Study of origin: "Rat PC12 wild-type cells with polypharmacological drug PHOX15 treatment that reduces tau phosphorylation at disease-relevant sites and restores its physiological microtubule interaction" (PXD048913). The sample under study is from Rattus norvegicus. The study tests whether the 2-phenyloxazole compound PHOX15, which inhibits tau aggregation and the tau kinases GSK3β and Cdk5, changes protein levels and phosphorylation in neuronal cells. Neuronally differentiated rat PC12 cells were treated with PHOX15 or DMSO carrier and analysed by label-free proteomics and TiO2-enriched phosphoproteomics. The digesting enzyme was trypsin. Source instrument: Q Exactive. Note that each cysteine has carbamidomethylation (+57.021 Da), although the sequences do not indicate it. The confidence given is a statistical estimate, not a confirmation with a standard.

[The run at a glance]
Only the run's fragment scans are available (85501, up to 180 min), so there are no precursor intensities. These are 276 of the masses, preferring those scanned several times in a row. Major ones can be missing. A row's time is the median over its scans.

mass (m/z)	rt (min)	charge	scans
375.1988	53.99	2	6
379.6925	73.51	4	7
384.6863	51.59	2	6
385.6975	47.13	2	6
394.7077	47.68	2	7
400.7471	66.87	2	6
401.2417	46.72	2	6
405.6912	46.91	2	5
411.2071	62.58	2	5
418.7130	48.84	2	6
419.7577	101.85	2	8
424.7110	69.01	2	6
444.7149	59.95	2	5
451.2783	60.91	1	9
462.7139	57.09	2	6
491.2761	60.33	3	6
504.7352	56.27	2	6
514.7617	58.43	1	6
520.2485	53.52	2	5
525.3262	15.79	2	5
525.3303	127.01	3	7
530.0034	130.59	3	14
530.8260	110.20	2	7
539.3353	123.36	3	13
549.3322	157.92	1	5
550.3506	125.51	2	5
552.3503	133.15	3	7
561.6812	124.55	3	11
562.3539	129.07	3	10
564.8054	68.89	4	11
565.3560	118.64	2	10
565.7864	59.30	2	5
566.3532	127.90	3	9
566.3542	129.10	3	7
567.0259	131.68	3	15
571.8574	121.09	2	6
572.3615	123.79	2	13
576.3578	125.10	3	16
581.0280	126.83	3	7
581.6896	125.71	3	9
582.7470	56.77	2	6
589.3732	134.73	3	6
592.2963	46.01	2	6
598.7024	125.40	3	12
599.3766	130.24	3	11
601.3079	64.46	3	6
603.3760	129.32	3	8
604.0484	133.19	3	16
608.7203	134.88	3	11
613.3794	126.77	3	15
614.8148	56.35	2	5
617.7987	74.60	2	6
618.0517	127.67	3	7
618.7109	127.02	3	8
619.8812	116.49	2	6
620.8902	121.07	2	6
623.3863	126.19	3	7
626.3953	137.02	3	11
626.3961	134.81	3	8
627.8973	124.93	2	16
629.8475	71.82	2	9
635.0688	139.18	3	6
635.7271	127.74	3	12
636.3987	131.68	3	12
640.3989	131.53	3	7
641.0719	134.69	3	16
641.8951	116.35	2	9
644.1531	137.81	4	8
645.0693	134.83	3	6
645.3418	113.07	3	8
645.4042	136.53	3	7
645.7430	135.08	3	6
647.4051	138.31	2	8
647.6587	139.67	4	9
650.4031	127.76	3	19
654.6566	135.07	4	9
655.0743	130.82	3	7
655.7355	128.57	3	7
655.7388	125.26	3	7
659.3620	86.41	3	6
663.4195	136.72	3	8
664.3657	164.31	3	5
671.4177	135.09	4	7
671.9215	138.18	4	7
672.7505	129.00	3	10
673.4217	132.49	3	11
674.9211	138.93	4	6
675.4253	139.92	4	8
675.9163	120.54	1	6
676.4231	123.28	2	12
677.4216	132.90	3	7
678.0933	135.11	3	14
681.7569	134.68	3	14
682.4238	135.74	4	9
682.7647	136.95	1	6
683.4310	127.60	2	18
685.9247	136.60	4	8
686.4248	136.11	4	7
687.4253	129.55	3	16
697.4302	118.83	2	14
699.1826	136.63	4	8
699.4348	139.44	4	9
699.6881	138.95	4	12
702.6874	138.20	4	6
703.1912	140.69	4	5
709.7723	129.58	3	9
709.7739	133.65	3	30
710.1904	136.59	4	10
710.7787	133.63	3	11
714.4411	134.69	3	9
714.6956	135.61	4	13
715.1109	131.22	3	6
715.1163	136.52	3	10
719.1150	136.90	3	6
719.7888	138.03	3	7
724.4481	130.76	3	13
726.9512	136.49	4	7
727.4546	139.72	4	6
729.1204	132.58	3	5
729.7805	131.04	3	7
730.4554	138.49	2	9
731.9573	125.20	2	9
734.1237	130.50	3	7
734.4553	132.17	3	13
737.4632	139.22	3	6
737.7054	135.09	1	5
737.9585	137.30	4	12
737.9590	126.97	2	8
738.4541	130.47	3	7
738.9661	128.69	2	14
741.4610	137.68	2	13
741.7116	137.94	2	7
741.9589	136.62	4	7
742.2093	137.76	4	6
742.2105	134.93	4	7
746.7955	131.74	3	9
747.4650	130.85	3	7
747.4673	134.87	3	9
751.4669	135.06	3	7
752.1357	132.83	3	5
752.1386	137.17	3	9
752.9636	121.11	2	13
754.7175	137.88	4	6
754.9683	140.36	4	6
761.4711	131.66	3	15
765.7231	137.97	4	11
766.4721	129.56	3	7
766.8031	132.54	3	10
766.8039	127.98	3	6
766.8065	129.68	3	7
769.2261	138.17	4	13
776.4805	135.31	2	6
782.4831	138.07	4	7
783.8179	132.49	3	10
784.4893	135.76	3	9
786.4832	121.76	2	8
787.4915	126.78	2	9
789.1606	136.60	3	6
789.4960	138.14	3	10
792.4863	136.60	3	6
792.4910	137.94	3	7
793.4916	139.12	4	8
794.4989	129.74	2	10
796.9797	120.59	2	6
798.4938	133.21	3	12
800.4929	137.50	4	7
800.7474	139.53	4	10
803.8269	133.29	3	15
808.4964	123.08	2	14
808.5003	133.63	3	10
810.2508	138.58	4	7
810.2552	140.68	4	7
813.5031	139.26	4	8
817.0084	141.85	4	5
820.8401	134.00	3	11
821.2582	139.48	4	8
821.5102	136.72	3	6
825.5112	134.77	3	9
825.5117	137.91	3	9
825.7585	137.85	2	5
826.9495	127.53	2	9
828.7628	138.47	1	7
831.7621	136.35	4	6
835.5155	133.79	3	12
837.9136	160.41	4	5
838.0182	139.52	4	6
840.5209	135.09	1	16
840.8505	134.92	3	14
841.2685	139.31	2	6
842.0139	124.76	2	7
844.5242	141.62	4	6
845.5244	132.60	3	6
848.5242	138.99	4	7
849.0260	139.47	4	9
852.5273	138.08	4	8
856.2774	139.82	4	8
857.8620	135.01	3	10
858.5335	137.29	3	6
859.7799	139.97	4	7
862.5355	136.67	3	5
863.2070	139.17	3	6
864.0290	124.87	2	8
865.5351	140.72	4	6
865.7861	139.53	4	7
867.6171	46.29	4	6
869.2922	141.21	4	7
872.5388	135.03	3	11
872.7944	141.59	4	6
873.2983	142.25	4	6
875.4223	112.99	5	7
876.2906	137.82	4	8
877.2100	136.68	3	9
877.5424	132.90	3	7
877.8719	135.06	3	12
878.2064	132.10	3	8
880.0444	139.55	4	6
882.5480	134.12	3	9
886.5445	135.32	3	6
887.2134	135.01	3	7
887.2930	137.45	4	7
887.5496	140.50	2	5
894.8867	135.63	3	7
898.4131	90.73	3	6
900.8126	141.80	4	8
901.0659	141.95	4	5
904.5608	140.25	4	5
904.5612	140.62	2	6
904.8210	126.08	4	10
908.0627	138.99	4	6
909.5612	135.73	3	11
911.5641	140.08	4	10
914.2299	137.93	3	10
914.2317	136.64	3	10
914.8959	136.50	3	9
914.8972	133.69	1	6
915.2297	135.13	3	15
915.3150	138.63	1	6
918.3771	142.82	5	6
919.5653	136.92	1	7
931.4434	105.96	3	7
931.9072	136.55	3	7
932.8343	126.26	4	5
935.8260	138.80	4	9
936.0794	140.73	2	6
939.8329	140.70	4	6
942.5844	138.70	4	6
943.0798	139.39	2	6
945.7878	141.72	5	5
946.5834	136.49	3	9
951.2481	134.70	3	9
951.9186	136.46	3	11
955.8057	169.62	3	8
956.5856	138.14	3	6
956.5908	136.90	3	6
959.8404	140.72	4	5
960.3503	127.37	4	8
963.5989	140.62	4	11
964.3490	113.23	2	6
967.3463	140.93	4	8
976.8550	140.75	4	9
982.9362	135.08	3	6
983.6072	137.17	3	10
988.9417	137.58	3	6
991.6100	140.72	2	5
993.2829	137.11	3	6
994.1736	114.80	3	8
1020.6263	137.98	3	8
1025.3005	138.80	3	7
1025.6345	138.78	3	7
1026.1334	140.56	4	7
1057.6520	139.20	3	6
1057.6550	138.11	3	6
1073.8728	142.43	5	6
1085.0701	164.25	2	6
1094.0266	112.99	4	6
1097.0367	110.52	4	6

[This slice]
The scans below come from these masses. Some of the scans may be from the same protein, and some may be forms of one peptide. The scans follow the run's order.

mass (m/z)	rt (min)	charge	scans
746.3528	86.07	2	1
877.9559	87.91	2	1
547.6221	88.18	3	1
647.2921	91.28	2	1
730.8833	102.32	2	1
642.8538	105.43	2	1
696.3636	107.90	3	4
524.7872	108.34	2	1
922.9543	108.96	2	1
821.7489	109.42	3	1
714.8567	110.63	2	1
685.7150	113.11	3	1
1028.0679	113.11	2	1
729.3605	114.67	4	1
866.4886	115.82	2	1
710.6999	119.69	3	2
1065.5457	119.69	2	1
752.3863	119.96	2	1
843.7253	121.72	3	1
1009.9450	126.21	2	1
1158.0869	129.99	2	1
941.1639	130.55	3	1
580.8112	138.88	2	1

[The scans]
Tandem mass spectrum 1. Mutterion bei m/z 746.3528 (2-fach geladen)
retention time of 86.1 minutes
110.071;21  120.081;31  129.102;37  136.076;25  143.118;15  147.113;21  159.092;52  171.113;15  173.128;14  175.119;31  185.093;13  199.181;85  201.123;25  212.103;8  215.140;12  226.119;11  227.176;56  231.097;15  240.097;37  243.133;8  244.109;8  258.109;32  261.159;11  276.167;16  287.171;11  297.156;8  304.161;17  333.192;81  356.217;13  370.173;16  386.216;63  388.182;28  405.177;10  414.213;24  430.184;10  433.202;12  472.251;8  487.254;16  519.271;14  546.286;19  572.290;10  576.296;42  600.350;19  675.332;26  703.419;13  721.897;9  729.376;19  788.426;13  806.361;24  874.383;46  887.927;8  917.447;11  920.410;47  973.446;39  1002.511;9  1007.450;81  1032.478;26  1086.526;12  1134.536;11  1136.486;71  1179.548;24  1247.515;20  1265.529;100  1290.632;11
Match: LLEESNMELEER - 99%
Protein: Kinesin-like protein (Kif3a, A0A8I6AP89)
Ions assigned: y1+ (175.119) | a2+ (199.181) | b2+ (227.176) | y2+ (304.161) | b3+ (356.217) | y3+ (433.202) | y4+ (546.286) | b5+ (572.290) | y5+ (675.332) | y6+ (806.361) | y7+ (920.410) | y8+ (1007.450) | y9+ (1136.486) | y10-H2O+ (1247.515) | y10+ (1265.529)

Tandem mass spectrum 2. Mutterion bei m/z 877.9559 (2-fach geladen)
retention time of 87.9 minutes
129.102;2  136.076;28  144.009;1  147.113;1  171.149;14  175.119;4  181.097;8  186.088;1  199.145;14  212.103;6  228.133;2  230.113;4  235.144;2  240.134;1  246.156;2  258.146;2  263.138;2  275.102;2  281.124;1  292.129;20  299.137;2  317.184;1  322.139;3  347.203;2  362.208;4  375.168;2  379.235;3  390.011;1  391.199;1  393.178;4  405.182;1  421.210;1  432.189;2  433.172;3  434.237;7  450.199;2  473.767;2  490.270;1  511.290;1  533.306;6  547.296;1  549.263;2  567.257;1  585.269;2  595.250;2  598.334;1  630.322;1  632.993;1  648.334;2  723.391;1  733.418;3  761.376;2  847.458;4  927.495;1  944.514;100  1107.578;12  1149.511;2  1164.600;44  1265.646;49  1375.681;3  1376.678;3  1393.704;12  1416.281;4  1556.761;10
Match: VVYQTGYPNSIVSTAR - 99%
Protein: SKI3 subunit of superkiller complex (Skic3, D3ZL50)
Ions assigned: Y immonium (136.076) | a2+ (171.149) | y1+ (175.119) | b2+ (199.145) | internal-PN (212.103) | internal-QT (230.113) | internal-VY-CO (235.144) | y2+ (246.156) | internal-VY (263.138) | internal-PNS-H2O (281.124) | internal-YQ (292.129) | internal-PNS (299.137) | internal-TGY (322.139) | y3+ (347.203) | b3+ (362.208) | internal-YPN (375.168) | internal-VYQ (391.199) | internal-YQT (393.178) | internal-GYPN (432.189) | y4+ (434.237) | internal-YQTG (450.199) | b4+ (490.270) | internal-PNSIV (511.290) | y5+ (533.306) | b6-H2O+ (630.322) | b6+ (648.334) | y7+ (733.418) | y8+ (847.458) | y9-NH3+ (927.495) | y9+ (944.514) | y10+ (1107.578) | y11+ (1164.600) | y12+ (1265.646) | y13-NH3+ (1376.678) | y13+ (1393.704) | y14+ (1556.761)

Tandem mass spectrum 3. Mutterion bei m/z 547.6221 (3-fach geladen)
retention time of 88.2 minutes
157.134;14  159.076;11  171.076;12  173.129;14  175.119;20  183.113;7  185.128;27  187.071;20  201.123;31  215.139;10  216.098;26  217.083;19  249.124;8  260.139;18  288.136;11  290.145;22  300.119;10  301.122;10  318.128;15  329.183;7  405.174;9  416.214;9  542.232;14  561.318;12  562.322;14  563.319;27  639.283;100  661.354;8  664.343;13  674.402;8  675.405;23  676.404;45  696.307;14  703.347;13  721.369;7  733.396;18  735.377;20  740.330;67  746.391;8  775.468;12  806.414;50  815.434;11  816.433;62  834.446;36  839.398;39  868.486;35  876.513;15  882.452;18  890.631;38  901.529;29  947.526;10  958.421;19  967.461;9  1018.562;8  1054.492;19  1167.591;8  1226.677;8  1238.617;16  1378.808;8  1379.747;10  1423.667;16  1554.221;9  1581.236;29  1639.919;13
Match: GEVETSGIGDSILHVK - 90%
Protein: C3H1-type domain-containing protein (Zc3h11a, A0ABK0LL44)
Ions assigned: a2+ (159.076) | b2+ (187.071) | y11++ (563.319) | y8+ (868.486) | y12+ (1226.677)
Likely interfering peptide: LSLHGPGATLALSQVTPHDDR (4+, m/z 547.04): y1+ (175.119) | b2+ (201.123) | y2+ (290.145) | y3+ (405.174) | y4+ (542.232) | y5+ (639.283) | b8+ (733.396) | y6+ (740.330) | b9+ (834.446) | y7+ (839.398) | b10+ (947.526) | y8+ (967.461) | b11+ (1018.562) | y9+ (1054.492) | y11+ (1238.617)

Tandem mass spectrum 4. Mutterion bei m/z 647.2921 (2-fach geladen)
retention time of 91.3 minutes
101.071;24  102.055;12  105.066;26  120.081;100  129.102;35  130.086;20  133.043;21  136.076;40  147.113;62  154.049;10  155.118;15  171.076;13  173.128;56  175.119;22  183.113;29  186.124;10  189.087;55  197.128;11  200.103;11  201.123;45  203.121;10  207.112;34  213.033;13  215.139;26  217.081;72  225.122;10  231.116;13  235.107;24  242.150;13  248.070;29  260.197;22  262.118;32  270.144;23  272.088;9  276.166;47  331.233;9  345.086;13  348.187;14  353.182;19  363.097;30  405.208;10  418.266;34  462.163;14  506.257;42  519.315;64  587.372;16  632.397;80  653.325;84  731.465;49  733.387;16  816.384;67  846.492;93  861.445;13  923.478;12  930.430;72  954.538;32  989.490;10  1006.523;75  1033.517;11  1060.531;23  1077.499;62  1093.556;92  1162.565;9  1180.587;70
Match: SEFNYFTETR - 99%
Protein: RCG47199 (rCG_47199, A6I0J0)
Ions assigned: E immonium (102.055) | F immonium (120.081) | Y immonium (136.076) | y1+ (175.119) | a2+ (189.087) | b2+ (217.081) | y2+ (276.166) | y3+ (405.208) | y4+ (506.257) | y5+ (653.325) | y6+ (816.384) | y7+ (930.430) | y8+ (1077.499)
Likely interfering peptide: LSSCDVLTSAIK (2+, m/z 647.34): y1+ (147.113) | b2+ (201.123) | y2+ (260.197) | y3+ (331.233) | y4+ (418.266) | y5+ (519.315) | y6+ (632.397) | y7+ (731.465) | y8+ (846.492) | y9+ (1006.523) | y10+ (1093.556) | y11+ (1180.587)

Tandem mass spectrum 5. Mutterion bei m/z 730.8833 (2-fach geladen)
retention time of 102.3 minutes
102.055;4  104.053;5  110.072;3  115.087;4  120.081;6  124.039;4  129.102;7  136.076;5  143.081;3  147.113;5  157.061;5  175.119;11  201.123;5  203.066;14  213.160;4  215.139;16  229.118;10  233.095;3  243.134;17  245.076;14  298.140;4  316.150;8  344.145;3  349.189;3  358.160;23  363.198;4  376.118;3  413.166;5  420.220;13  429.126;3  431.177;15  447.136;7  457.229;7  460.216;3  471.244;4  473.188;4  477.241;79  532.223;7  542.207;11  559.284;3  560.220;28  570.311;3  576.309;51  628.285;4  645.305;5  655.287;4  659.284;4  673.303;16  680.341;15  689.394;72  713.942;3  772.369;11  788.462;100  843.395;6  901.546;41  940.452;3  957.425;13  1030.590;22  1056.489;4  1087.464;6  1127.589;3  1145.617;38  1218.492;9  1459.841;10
Match: SDIDEIVLVGGSTR - 99%
Protein: Endoplasmic reticulum chaperone BiP (Hspa5, P06761)
Ions assigned: E immonium (102.055) | y1+ (175.119) | internal-DI-CO (201.123) | b2+ (203.066) | internal-IV (213.160) | internal-EI-CO (215.139) | internal-DI (229.118) | internal-EI (243.134) | internal-DE (245.076) | b3-H2O+ (298.140) | b3+ (316.150) | internal-DID (344.145) | internal-IDE (358.160) | y3+ (363.198) | b4-H2O+ (413.166) | y4+ (420.220) | b4+ (431.177) | internal-DEIV (457.229) | y5-NH3+ (460.216) | internal-IDEI (471.244) | internal-DIDE (473.188) | y5+ (477.241) | a5+ (532.223) | b5-H2O+ (542.207) | y6-NH3+ (559.284) | b5+ (560.220) | y6+ (576.309) | a6+ (645.305) | b6-H2O+ (655.287) | b6+ (673.303) | y7+ (689.394) | b7+ (772.369) | y8+ (788.462) | y9+ (901.546) | y10+ (1030.590) | y11+ (1145.617)

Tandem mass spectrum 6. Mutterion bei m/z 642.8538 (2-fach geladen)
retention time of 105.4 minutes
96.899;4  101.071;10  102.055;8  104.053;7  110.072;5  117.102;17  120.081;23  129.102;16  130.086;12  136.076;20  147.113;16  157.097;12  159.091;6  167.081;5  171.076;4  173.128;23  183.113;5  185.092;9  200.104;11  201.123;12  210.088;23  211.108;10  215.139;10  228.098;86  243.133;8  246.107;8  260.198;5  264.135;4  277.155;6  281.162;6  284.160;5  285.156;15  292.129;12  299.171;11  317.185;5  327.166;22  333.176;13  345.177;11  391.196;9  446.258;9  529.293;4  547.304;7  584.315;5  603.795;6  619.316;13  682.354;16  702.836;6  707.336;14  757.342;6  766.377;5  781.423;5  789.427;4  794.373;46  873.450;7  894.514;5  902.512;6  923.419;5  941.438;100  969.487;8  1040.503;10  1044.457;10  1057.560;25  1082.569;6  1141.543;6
Match: VQYLVYQMLK - 99%
Protein: Mitogen-activated protein kinase 13 (Mapk13, Q9WTY9)
Ions assigned: Q immonium (101.071) | M immonium (104.053) | y1-H2O+ (129.102) | y1-NH3+ (130.086) | Y immonium (136.076) | y1+ (147.113) | b2-NH3+ (211.108) | y2+ (260.198) | y5-NH3++ (333.176) | b3+ (391.196) | y8++ (529.293) | y5+ (682.354) | y6+ (781.423) | y7+ (894.514) | y8+ (1057.560)

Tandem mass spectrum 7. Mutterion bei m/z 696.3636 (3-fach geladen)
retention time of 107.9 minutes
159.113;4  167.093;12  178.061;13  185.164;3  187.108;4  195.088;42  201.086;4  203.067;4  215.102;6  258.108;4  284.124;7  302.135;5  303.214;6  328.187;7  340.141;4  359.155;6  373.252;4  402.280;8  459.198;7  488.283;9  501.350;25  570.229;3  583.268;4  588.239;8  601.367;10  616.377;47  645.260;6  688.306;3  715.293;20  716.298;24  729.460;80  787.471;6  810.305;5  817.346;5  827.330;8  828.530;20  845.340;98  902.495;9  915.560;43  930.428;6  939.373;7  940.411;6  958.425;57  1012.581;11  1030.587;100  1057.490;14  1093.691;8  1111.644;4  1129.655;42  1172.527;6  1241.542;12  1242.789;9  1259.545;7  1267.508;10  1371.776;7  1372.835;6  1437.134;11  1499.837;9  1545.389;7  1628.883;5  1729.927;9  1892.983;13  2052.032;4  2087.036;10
Match: GHYTEGAELVDSVLDVVRK - 99%
Protein: Tubulin beta-5 chain (Tubb5, P69897) (or a close relative)
Ions assigned: internal-SV-CO (159.113) | a2+ (167.093) | internal-SV (187.108) | b2+ (195.088) | internal-AE (201.086) | internal-DS (203.067) | internal-VD (215.102) | internal-EGA (258.108) | internal-VDS-H2O (284.124) | internal-VDS (302.135) | y2+ (303.214) | internal-LVD (328.187) | b3-H2O+ (340.141) | internal-TEGA (359.155) | y3+ (402.280) | b4+ (459.198) | y4+ (501.350) | b5-H2O+ (570.229) | b5+ (588.239) | y5+ (616.377) | b6+ (645.260) | a7+ (688.306) | b7+ (716.298) | y6+ (729.460) | a8+ (817.346) | b8-H2O+ (827.330) | y7+ (828.530) | b8+ (845.340) | y8+ (915.560) | a9+ (930.428) | b9-H2O+ (940.411) | b9+ (958.425) | y9-H2O+ (1012.581) | y9+ (1030.587) | b10+ (1057.490) | y10-H2O+ (1111.644) | y10+ (1129.655) | b11+ (1172.527) | b12-H2O+ (1241.542) | b12+ (1259.545) | y12+ (1371.776) | y14+ (1499.837) | y15+ (1628.883) | y16+ (1729.927) | y17+ (1892.983)

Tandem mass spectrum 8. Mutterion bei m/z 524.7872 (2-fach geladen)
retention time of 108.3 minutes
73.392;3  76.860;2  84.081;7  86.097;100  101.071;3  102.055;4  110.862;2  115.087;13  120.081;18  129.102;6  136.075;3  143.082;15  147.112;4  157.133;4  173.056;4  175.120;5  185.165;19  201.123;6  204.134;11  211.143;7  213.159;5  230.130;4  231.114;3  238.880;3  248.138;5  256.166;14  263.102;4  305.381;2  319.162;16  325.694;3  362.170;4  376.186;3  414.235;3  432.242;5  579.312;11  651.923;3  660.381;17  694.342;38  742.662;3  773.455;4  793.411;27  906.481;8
Match: AALVDFLDGK - 99%
Protein: SKI3 subunit of superkiller complex (Skic3, D3ZL50)
Ions assigned: K-NH3 immonium (84.081) | L/I immonium (86.097) | a2+ (115.087) | F immonium (120.081) | y1-H2O+ (129.102) | b2+ (143.082) | y1+ (147.112) | internal-DG (173.056) | internal-LV-CO (185.165) | y2+ (204.134) | internal-LV (213.159) | b3+ (256.166) | internal-DF (263.102) | y3+ (319.162) | internal-VDF (362.170) | internal-DFL (376.186) | y4-H2O+ (414.235) | y4+ (432.242) | y5+ (579.312) | y6+ (694.342) | y7+ (793.411) | y8+ (906.481)

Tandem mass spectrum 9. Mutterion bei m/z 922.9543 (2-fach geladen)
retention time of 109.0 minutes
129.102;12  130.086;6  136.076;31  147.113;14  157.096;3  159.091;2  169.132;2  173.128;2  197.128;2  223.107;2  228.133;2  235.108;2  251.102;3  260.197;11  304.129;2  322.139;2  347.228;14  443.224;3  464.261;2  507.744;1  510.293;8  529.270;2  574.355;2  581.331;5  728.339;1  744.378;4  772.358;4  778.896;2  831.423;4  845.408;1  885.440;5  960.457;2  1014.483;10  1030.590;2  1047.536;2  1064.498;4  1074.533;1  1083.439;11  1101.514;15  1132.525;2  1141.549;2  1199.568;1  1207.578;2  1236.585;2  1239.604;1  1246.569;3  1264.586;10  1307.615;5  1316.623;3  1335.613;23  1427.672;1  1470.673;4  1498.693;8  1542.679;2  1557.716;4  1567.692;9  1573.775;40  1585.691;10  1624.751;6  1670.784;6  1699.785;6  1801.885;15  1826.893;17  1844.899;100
Match: (carb)-IDTRNELESYAYSLK - 80%; something unlisted - 20%
Protein: Endoplasmic reticulum chaperone BiP (Hspa5, P06761), if the peptide is right
Ions assigned: a1+ (129.102) | y1-NH3+ (130.086) | Y immonium (136.076) | y1+ (147.113) | b1+ (157.096) | internal-SY-CO (223.107) | internal-YA (235.108) | internal-SY (251.102) | y2+ (260.197) | internal-SYA-H2O (304.129) | internal-SYA (322.139) | y3+ (347.228) | b7++ (443.224) | b8++ (507.744) | y4+ (510.293) | b4+ (529.270) | y5+ (581.331) | y6+ (744.378) | b6+ (772.358) | y13-NH3++ (778.896) | y7+ (831.423) | b7+ (885.440) | y8+ (960.457) | b8+ (1014.483) | b9+ (1101.514) | a10+ (1236.585) | b10-H2O+ (1246.569) | b10+ (1264.586) | a11+ (1307.615) | y11+ (1316.623) | b11+ (1335.613) | a12+ (1470.673) | b12+ (1498.693) | a13+ (1557.716) | b13-H2O+ (1567.692) | y13+ (1573.775) | b13+ (1585.691) | y14-H2O+ (1670.784) | prec+ (1844.899)

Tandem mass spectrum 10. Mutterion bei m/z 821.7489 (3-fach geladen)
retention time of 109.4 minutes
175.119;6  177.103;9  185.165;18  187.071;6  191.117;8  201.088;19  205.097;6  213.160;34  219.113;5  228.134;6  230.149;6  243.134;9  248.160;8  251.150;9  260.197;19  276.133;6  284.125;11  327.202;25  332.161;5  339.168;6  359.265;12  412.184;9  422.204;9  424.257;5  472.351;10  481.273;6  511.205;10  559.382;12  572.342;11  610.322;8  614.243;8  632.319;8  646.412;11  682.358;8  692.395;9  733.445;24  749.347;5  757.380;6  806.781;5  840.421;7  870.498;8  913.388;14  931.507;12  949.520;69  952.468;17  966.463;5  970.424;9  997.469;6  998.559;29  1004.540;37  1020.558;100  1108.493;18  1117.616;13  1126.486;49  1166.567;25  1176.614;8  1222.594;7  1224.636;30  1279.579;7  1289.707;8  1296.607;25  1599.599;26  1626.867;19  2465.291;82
Match: VINPGEQSDGELGFAESSSSLVLK - 99%
Protein: RCG47199 (rCG_47199, A6I0J0)
Ions assigned: internal-GF-CO (177.103) | a2+ (185.165) | internal-GE (187.071) | internal-FA-CO (191.117) | internal-AE (201.088) | internal-GF (205.097) | b2+ (213.160) | internal-FA (219.113) | internal-IN (228.134) | internal-EL (243.134) | y2+ (260.197) | internal-GFA (276.133) | internal-PGE (284.125) | b3+ (327.202) | y3+ (359.265) | internal-PGEQ (412.184) | b4+ (424.257) | y4+ (472.351) | b5+ (481.273) | y5+ (559.382) | b6+ (610.322) | internal-PGEQSD (614.243) | y6+ (646.412) | y7+ (733.445) | y9-H2O+ (931.507) | y9+ (949.520) | b10+ (997.469) | y10+ (1020.558) | b11-H2O+ (1108.493) | b11+ (1126.486) | y12+ (1224.636) | b13-NH3+ (1279.579) | b13+ (1296.607)

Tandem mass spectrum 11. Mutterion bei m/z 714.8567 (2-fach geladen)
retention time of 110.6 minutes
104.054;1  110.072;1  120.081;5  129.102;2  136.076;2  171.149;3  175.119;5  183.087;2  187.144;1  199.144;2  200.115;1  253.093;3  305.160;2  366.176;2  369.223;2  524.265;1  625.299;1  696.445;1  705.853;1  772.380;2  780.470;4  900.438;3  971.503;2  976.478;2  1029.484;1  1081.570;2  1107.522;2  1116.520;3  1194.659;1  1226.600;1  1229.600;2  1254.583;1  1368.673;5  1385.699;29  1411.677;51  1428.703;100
Match: (carb)-RISEQFTAMFR - 40%; something unlisted - 60%
Protein: Tubulin beta-5 chain (Tubb5, P69897) (or a close relative), if the peptide is right
Ions assigned: M immonium (104.054) | F immonium (120.081) | y1+ (175.119) | b1+ (200.115) | y2-NH3+ (305.160) | y4+ (524.265) | prec-H2O++ (705.853) | y6+ (772.380) | y7+ (900.438) | b8+ (976.478) | y8+ (1029.484) | b9+ (1107.522) | y9+ (1116.520) | a10+ (1226.600) | y10+ (1229.600) | b10+ (1254.583) | prec+ (1428.703)

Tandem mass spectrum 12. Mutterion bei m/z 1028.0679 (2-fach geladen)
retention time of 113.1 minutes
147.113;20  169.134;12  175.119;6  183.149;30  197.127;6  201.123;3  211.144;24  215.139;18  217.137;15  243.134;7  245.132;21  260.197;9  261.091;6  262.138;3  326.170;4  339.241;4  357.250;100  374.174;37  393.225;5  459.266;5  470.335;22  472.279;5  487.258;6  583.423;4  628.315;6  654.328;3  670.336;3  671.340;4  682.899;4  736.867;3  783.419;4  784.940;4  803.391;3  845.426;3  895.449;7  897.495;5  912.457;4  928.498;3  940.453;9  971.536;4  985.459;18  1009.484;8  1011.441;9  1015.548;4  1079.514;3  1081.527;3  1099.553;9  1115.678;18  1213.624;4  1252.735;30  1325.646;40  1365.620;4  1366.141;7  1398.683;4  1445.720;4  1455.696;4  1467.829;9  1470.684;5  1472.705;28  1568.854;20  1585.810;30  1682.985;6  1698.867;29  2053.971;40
Match: LMEITSQHSLNAFLLPIK - 99%
Protein: GMP synthase [glutamine-hydrolyzing] (Gmps, Q4V7C6)
Ions assigned: y1+ (147.113) | internal-LP-CO (183.149) | internal-IT-H2O (197.127) | internal-SL (201.123) | internal-LP (211.144) | internal-IT (215.139) | a2+ (217.137) | internal-EI (243.134) | b2+ (245.132) | y2+ (260.197) | internal-ME (261.091) | y3-H2O+ (339.241) | y3+ (357.250) | b3+ (374.174) | a4+ (459.266) | y4+ (470.335) | b4+ (487.258) | y5+ (583.423) | b12-H2O++ (654.328) | b13++ (736.867) | y14++ (784.940) | b7+ (803.391) | y16-NH3++ (897.495) | a8+ (912.457) | b8+ (940.453) | y17++ (971.536) | b9-H2O+ (1009.484) | y10+ (1115.678) | y11+ (1252.735) | b12+ (1325.646) | b13-NH3+ (1455.696) | y13+ (1467.829) | b13+ (1472.705) | y14+ (1568.854) | b14+ (1585.810) | b15+ (1698.867)

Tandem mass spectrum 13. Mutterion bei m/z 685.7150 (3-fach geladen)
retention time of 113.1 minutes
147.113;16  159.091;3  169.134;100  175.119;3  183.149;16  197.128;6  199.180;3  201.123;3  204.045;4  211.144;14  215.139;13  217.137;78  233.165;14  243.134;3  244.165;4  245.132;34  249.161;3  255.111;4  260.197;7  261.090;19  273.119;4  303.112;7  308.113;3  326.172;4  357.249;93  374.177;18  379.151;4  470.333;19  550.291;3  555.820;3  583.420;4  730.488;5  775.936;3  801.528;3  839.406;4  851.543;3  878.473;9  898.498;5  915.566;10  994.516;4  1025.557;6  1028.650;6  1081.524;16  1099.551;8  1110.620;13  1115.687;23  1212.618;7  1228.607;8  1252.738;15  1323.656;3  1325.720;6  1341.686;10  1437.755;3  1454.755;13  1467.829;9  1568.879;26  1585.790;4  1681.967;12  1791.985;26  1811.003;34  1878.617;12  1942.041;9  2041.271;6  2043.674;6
Same neutral mass as scan 12, at another charge and at about the same time. The peaks in common include that scan's y2+, y3+, y4+, y5+, y10+, y11+, y13+ and y14+.
Match: LMEITSQHSLNAFLLPIK - 99%
Protein: GMP synthase [glutamine-hydrolyzing] (Gmps, Q4V7C6)
Ions assigned: y1+ (147.113) | internal-LP-CO (183.149) | internal-IT-H2O (197.128) | internal-SL (201.123) | internal-LP (211.144) | internal-IT (215.139) | a2+ (217.137) | internal-EI (243.134) | b2+ (245.132) | y2+ (260.197) | internal-ME (261.090) | y3+ (357.249) | b3+ (374.177) | y4+ (470.333) | y5+ (583.420) | y6+ (730.488) | y14-H2O++ (775.936) | y7+ (801.528) | y8+ (915.566) | y9+ (1028.650) | y10+ (1115.687) | y11+ (1252.738) | y13+ (1467.829) | y14+ (1568.879) | b14+ (1585.790) | y15+ (1681.967) | y16+ (1811.003) | y17+ (1942.041)

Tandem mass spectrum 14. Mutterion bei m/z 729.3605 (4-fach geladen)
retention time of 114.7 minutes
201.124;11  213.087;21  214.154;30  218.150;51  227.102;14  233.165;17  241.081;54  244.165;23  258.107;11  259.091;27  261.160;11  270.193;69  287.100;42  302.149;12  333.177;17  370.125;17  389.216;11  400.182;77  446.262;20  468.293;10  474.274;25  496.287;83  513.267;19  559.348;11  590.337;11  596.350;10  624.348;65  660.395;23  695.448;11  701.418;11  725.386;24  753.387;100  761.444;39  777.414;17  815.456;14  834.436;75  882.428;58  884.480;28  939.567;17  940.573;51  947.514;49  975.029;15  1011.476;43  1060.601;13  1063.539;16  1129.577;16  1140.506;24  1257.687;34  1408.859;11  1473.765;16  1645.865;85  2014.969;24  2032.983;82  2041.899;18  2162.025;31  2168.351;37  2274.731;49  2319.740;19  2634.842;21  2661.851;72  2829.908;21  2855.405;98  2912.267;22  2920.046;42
Match: RLPEQEEEEEEEEERVLTTLLDAK - 99%
Protein: Protein phosphatase 1F (Ppm1f, Q9WVR7)
Ions assigned: y2-NH3+ (201.124) | y2+ (218.150) | b2+ (270.193) | y3+ (333.177) | y4+ (446.262) | a4+ (468.293) | b4+ (496.287) | y5+ (559.348) | a5+ (596.350) | b5+ (624.348) | y6+ (660.395) | b6+ (753.387) | y7+ (761.444) | b7+ (882.428) | b8+ (1011.476) | b9+ (1140.506) | y14+ (1645.865) | y17-H2O+ (2014.969) | y17+ (2032.983) | y18+ (2162.025)

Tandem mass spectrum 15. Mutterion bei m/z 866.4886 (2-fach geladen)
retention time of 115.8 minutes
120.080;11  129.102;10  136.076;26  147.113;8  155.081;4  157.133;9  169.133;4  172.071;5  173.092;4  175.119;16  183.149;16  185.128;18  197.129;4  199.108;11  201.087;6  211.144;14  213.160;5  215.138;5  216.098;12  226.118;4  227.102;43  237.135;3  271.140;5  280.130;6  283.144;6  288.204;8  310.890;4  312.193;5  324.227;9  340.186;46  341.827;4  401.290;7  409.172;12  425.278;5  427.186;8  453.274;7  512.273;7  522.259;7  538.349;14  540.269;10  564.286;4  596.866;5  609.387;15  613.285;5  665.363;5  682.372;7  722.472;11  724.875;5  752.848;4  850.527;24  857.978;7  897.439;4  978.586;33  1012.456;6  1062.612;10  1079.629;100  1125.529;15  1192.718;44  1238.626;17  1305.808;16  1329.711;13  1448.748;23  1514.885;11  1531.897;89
Match: EAPELITQQLAHLLR - 99%
Protein: RCG47199 (rCG_47199, A6I0J0)
Ions assigned: internal-LA-CO (157.133) | a2+ (173.092) | y1+ (175.119) | internal-LA (185.128) | internal-IT-H2O (197.129) | internal-PE-CO (199.108) | b2+ (201.087) | internal-IT (215.138) | internal-PE (227.102) | b3-H2O+ (280.130) | y2+ (288.204) | internal-PEL (340.186) | y3+ (401.290) | b4-H2O+ (409.172) | b4+ (427.186) | internal-PELI (453.274) | a5+ (512.273) | b5-H2O+ (522.259) | y4+ (538.349) | b5+ (540.269) | y10++ (596.866) | y5+ (609.387) | y6+ (722.472) | y7+ (850.527) | prec-NH3++ (857.978) | y8+ (978.586) | y9-NH3+ (1062.612) | y9+ (1079.629) | y10+ (1192.718) | y11+ (1305.808) | y13-NH3+ (1514.885) | y13+ (1531.897)

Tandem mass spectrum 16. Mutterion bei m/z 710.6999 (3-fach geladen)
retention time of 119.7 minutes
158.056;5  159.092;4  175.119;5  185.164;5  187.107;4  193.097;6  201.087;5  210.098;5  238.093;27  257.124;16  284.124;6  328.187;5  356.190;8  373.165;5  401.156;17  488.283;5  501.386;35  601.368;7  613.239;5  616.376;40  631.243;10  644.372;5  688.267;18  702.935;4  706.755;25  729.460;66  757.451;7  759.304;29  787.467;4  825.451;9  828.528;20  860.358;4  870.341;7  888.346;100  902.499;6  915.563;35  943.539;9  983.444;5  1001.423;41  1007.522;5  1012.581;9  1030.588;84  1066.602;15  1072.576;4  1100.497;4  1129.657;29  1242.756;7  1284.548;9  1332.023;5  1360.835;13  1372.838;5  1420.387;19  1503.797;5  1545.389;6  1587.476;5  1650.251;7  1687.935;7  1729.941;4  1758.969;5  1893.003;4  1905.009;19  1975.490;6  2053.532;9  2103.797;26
Compared with scan 7, this peptide measures about 43.01 Da heavier. Shared peaks include that scan's y5+, y6+, y7+, y8+, y9+, y10+, y16+ and y17+. Moved by the same mass: scan 7's b2+ to 238.093, b5+ to 631.243, b6+ to 688.267, b7+ to 759.304, b8+ to 888.346.
Match: (carb)-GHYTEGAELVDSVLDVVRK - 85%; something unlisted - 15%
Protein: Tubulin beta-5 chain (Tubb5, P69897) (or a close relative)
Ions assigned: internal-SV (187.107) | internal-AE (201.087) | a2+ (210.098) | b2+ (238.093) | internal-LVD (328.187) | a3+ (373.165) | b3+ (401.156) | b5-H2O+ (613.239) | y5+ (616.376) | b5+ (631.243) | b6+ (688.267) | y6+ (729.460) | b7+ (759.304) | y7+ (828.528) | b8-H2O+ (870.341) | b8+ (888.346) | y8+ (915.563) | b9+ (1001.423) | y9-H2O+ (1012.581) | y9+ (1030.588) | b10+ (1100.497) | y10+ (1129.657) | b12-H2O+ (1284.548) | y16+ (1729.941) | y17+ (1893.003)

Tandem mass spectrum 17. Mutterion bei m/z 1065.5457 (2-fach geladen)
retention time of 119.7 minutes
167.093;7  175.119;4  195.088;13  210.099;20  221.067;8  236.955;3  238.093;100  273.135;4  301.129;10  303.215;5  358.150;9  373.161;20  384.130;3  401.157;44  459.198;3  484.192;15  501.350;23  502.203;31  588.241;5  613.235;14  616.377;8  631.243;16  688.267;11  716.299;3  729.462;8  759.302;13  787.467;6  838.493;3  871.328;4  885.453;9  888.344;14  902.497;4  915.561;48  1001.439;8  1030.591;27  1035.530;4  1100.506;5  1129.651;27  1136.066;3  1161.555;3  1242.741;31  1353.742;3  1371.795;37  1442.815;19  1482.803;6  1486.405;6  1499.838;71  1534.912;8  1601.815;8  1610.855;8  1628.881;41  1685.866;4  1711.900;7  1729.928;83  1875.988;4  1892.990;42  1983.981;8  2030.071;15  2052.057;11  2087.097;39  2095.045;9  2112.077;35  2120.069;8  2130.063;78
Same neutral mass as scan 16, at another charge and at about the same time. Recurring here: scan 16's b10+, y5+, y6+, y8+, y9+, y10+, y16+ and y17+.
Match: (carb)-GHYTEGAELVDSVLDVVRK - 90%
Protein: Tubulin beta-5 chain (Tubb5, P69897) (or a close relative)
Ions assigned: a2+ (210.099) | b2+ (238.093) | internal-HY-CO (273.135) | internal-HY (301.129) | y2+ (303.215) | a3+ (373.161) | b3+ (401.157) | b4-H2O+ (484.192) | y4+ (501.350) | b4+ (502.203) | b5-H2O+ (613.235) | y5+ (616.377) | b5+ (631.243) | b6+ (688.267) | y6+ (729.462) | b7+ (759.302) | b8+ (888.344) | y8+ (915.561) | b9+ (1001.439) | y9+ (1030.591) | b10+ (1100.506) | y10+ (1129.651) | y11+ (1242.741) | y12+ (1371.795) | y13+ (1442.815) | y14-NH3+ (1482.803) | y14+ (1499.838) | y15-H2O+ (1610.855) | y15+ (1628.881) | y16-H2O+ (1711.900) | y16+ (1729.928) | y17-NH3+ (1875.988) | y17+ (1892.990) | b18+ (1983.981) | y18+ (2030.071)

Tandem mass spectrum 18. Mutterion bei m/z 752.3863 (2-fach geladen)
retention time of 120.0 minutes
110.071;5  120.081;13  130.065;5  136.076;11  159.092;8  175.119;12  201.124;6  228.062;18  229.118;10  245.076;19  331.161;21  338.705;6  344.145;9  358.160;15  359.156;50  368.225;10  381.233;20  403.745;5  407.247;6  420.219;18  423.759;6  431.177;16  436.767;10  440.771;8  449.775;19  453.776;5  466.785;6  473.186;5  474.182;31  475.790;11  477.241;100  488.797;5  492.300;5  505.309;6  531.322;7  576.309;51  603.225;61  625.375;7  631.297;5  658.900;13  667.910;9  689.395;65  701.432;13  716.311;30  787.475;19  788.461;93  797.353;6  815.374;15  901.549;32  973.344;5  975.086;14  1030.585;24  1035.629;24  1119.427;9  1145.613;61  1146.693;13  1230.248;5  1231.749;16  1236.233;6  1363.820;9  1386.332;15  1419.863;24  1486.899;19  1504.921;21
Against scan 5, the neutral mass is about 43.01 Da heavier. Recurring here: scan 5's y4+, y5+, y6+, y7+, y8+, y9+, y10+ and y11+. Shifted by that mass: scan 5's b3+ to 359.156, b4+ to 474.182, b5+ to 603.225, b6+ to 716.311, b7+ to 815.374.
Match: (carb)-SDIDEIVLVGGSTR - 90%
Protein: Endoplasmic reticulum chaperone BiP (Hspa5, P06761)
Ions assigned: y1+ (175.119) | internal-DI-CO (201.124) | b2-H2O+ (228.062) | internal-DI (229.118) | internal-DE (245.076) | a3+ (331.161) | internal-DID (344.145) | internal-IDE (358.160) | b3+ (359.156) | y4+ (420.219) | internal-DIDE (473.186) | b4+ (474.182) | y5+ (477.241) | y6+ (576.309) | b5+ (603.225) | y7+ (689.395) | b6+ (716.311) | y8+ (788.461) | b7+ (815.374) | y9+ (901.549) | y10+ (1030.585) | y11+ (1145.613)

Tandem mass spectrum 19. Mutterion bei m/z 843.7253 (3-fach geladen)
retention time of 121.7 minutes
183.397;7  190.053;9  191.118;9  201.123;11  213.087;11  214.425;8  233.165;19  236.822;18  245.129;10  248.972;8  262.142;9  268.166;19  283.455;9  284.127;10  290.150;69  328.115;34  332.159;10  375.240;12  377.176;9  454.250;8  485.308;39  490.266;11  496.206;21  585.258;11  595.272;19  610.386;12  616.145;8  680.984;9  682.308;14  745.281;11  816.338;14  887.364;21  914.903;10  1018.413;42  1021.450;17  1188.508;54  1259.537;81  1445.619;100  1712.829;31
Match: AAFLSPDDPAVWAGLMAACHADDK - 90%
Protein: SKI3 subunit of superkiller complex (Skic3, D3ZL50)
Ions assigned: internal-LS (201.123) | internal-PD (213.087) | internal-LM (245.129) | y2+ (262.142) | internal-PAV (268.166) | y5-H2O++ (284.127) | b3+ (290.150) | internal-PDD (328.115) | b5+ (490.266) | y5+ (585.258) | internal-PDDPAV (595.272) | y6+ (745.281) | y7+ (816.338) | y8+ (887.364) | y9+ (1018.413) | y11+ (1188.508) | y12+ (1259.537) | y13+ (1445.619)

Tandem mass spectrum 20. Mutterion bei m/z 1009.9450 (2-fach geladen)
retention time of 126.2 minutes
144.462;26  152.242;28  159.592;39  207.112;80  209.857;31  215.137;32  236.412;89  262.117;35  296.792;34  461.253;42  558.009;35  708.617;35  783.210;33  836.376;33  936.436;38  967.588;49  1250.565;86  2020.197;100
Match: SFFNCLWEVCSQWQK - 60%; something unlisted - 40%
Protein: Protein phosphatase 1F (Ppm1f, Q9WVR7), if the peptide is right
Ions assigned: a2+ (207.112) | y3+ (461.253) | y6+ (836.376) | y9+ (1250.565)

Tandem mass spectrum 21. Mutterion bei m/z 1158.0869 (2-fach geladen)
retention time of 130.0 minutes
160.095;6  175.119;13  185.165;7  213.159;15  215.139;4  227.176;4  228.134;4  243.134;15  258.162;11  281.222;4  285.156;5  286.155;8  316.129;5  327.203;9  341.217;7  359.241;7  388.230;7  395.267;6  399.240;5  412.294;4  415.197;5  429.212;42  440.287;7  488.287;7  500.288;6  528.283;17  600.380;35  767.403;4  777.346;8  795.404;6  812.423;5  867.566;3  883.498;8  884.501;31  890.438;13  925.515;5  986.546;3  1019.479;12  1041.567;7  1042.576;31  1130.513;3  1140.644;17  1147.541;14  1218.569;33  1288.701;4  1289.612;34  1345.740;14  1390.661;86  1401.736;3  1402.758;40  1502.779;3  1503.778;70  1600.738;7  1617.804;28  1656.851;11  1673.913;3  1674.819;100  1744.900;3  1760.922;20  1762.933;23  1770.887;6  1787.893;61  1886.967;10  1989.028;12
Match: LEWVLGNITAAQELCEEALR - 99%
Protein: Pre-mRNA-processing factor 6 (Prpf6, A1A5S1)
Ions assigned: y1+ (175.119) | internal-VL-CO (185.165) | internal-VL (213.159) | a2+ (215.139) | internal-NI (228.134) | b2+ (243.134) | internal-WV-CO (258.162) | internal-LGN (285.156) | internal-WV (286.155) | internal-EW (316.129) | y3+ (359.241) | internal-WVL (399.240) | internal-EWV (415.197) | b3+ (429.212) | y4+ (488.287) | a4+ (500.288) | b4+ (528.283) | y6+ (777.346) | b7-NH3+ (795.404) | b7+ (812.423) | y7+ (890.438) | b8+ (925.515) | y8+ (1019.479) | y9-NH3+ (1130.513) | y9+ (1147.541) | y10+ (1218.569) | y11+ (1289.612) | y12+ (1390.661) | y14-NH3+ (1600.738) | y14+ (1617.804) | y15+ (1674.819) | y16-NH3+ (1770.887) | y16+ (1787.893) | y17+ (1886.967)

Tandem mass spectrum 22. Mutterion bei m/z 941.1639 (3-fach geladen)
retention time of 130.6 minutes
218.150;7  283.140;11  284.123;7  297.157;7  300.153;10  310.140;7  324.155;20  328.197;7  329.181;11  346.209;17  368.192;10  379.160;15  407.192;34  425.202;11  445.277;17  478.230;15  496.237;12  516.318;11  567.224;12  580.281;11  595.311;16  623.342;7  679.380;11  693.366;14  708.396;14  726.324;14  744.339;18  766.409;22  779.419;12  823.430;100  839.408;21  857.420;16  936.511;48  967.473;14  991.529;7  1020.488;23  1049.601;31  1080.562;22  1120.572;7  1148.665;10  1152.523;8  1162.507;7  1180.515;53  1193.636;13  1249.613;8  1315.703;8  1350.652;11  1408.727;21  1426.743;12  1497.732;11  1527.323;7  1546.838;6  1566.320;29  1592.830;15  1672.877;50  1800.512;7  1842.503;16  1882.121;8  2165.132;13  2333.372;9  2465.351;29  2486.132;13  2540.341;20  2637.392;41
Match: NAPPAVAAAVTHEAISQLLQTDLSEFK - 90%
Protein: Protein phosphatase 1F (Ppm1f, Q9WVR7)
Ions assigned: b3+ (283.140) | y5+ (623.342) | y7+ (839.408) | y8+ (967.473) | y9+ (1080.562) | y10+ (1193.636) | y12+ (1408.727) | y14+ (1592.830)
Likely interfering peptide: EGILSDEIYCPPETAVLLGSYAVQAK (3+, m/z 941.81): y2+ (218.150) | b3+ (300.153) | y3+ (346.209) | y4+ (445.277) | y6+ (679.380) | b7+ (744.339) | y7+ (766.409) | y8+ (823.430) | b8+ (857.420) | y9+ (936.511) | b9+ (1020.488) | y10+ (1049.601) | y11+ (1148.665) | b10+ (1180.515) | y15+ (1546.838)

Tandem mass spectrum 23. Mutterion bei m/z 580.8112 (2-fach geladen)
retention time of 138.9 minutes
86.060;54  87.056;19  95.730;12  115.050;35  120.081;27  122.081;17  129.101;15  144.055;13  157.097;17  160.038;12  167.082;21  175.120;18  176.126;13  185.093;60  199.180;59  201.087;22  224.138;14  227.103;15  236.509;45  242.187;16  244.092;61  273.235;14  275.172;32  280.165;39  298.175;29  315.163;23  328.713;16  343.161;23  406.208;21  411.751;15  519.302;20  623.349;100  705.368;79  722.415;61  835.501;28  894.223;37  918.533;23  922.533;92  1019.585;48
Match: (carb)-AEVLWLMGAK - 80%; something unlisted - 20%
Protein: Pre-mRNA-processing factor 6 (Prpf6, A1A5S1), if the peptide is right
Ions assigned: a1+ (87.056) | b1+ (115.050) | y1-H2O+ (129.101) | b2+ (244.092) | y3+ (275.172) | a3+ (315.163) | b3+ (343.161) | y4+ (406.208) | y5+ (519.302) | y6+ (705.368)

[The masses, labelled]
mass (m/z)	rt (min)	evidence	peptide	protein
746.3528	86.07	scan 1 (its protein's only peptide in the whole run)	LLEESNMELEER	Kif3a (rests on one peptide)
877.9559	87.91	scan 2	VVYQTGYPNSIVSTAR	Skic3
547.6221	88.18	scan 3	GEVETSGIGDSILHVK	Zc3h11a
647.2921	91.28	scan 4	SEFNYFTETR	RCG47199 (A6I0J0)
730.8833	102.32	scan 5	SDIDEIVLVGGSTR	Hspa5
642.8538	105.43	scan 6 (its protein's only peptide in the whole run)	VQYLVYQMLK	Mapk13 (rests on one peptide)
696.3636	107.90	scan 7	GHYTEGAELVDSVLDVVRK	Tubb5 (or a close relative)
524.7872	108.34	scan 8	AALVDFLDGK	Skic3
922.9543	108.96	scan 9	(carb)-IDTRNELESYAYSLK (uncertain)	Hspa5, if the peptide is right
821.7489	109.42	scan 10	VINPGEQSDGELGFAESSSSLVLK	RCG47199 (A6I0J0)
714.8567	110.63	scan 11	(carb)-RISEQFTAMFR (only a guess)	Tubb5 (or a close relative), if the peptide is right
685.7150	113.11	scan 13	LMEITSQHSLNAFLLPIK	Gmps
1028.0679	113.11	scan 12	LMEITSQHSLNAFLLPIK	Gmps
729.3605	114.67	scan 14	RLPEQEEEEEEEEERVLTTLLDAK	Ppm1f
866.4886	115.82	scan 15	EAPELITQQLAHLLR	RCG47199 (A6I0J0)
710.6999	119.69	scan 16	(carb)-GHYTEGAELVDSVLDVVRK	Tubb5 (or a close relative)
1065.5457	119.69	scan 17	(carb)-GHYTEGAELVDSVLDVVRK	Tubb5 (or a close relative)
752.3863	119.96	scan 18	(carb)-SDIDEIVLVGGSTR	Hspa5
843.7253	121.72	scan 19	AAFLSPDDPAVWAGLMAACHADDK	Skic3
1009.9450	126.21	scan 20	SFFNCLWEVCSQWQK (uncertain)	Ppm1f, if the peptide is right
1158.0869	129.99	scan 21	LEWVLGNITAAQELCEEALR	Prpf6
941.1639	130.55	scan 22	NAPPAVAAAVTHEAISQLLQTDLSEFK	Ppm1f
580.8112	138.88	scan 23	(carb)-AEVLWLMGAK (uncertain)	Prpf6, if the peptide is right

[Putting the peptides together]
- Scans 2, 8 and 19: 3 peptides of SKI3 subunit of superkiller complex (Skic3, D3ZL50). These scans cover residues 682-691, 1261-1284 and 1507-1522 of its 1563 residues.
- Scans 4, 10 and 15: 3 peptides of RCG47199 (rCG_47199, A6I0J0). These scans cover residues 64-73, 127-150 and 155-169 of its 190 residues.
- Scans 14 and 22: 2 peptides of Protein phosphatase 1F (Ppm1f, Q9WVR7). These scans cover residues 69-119 of its 450 residues. Scan 20 may belong here too.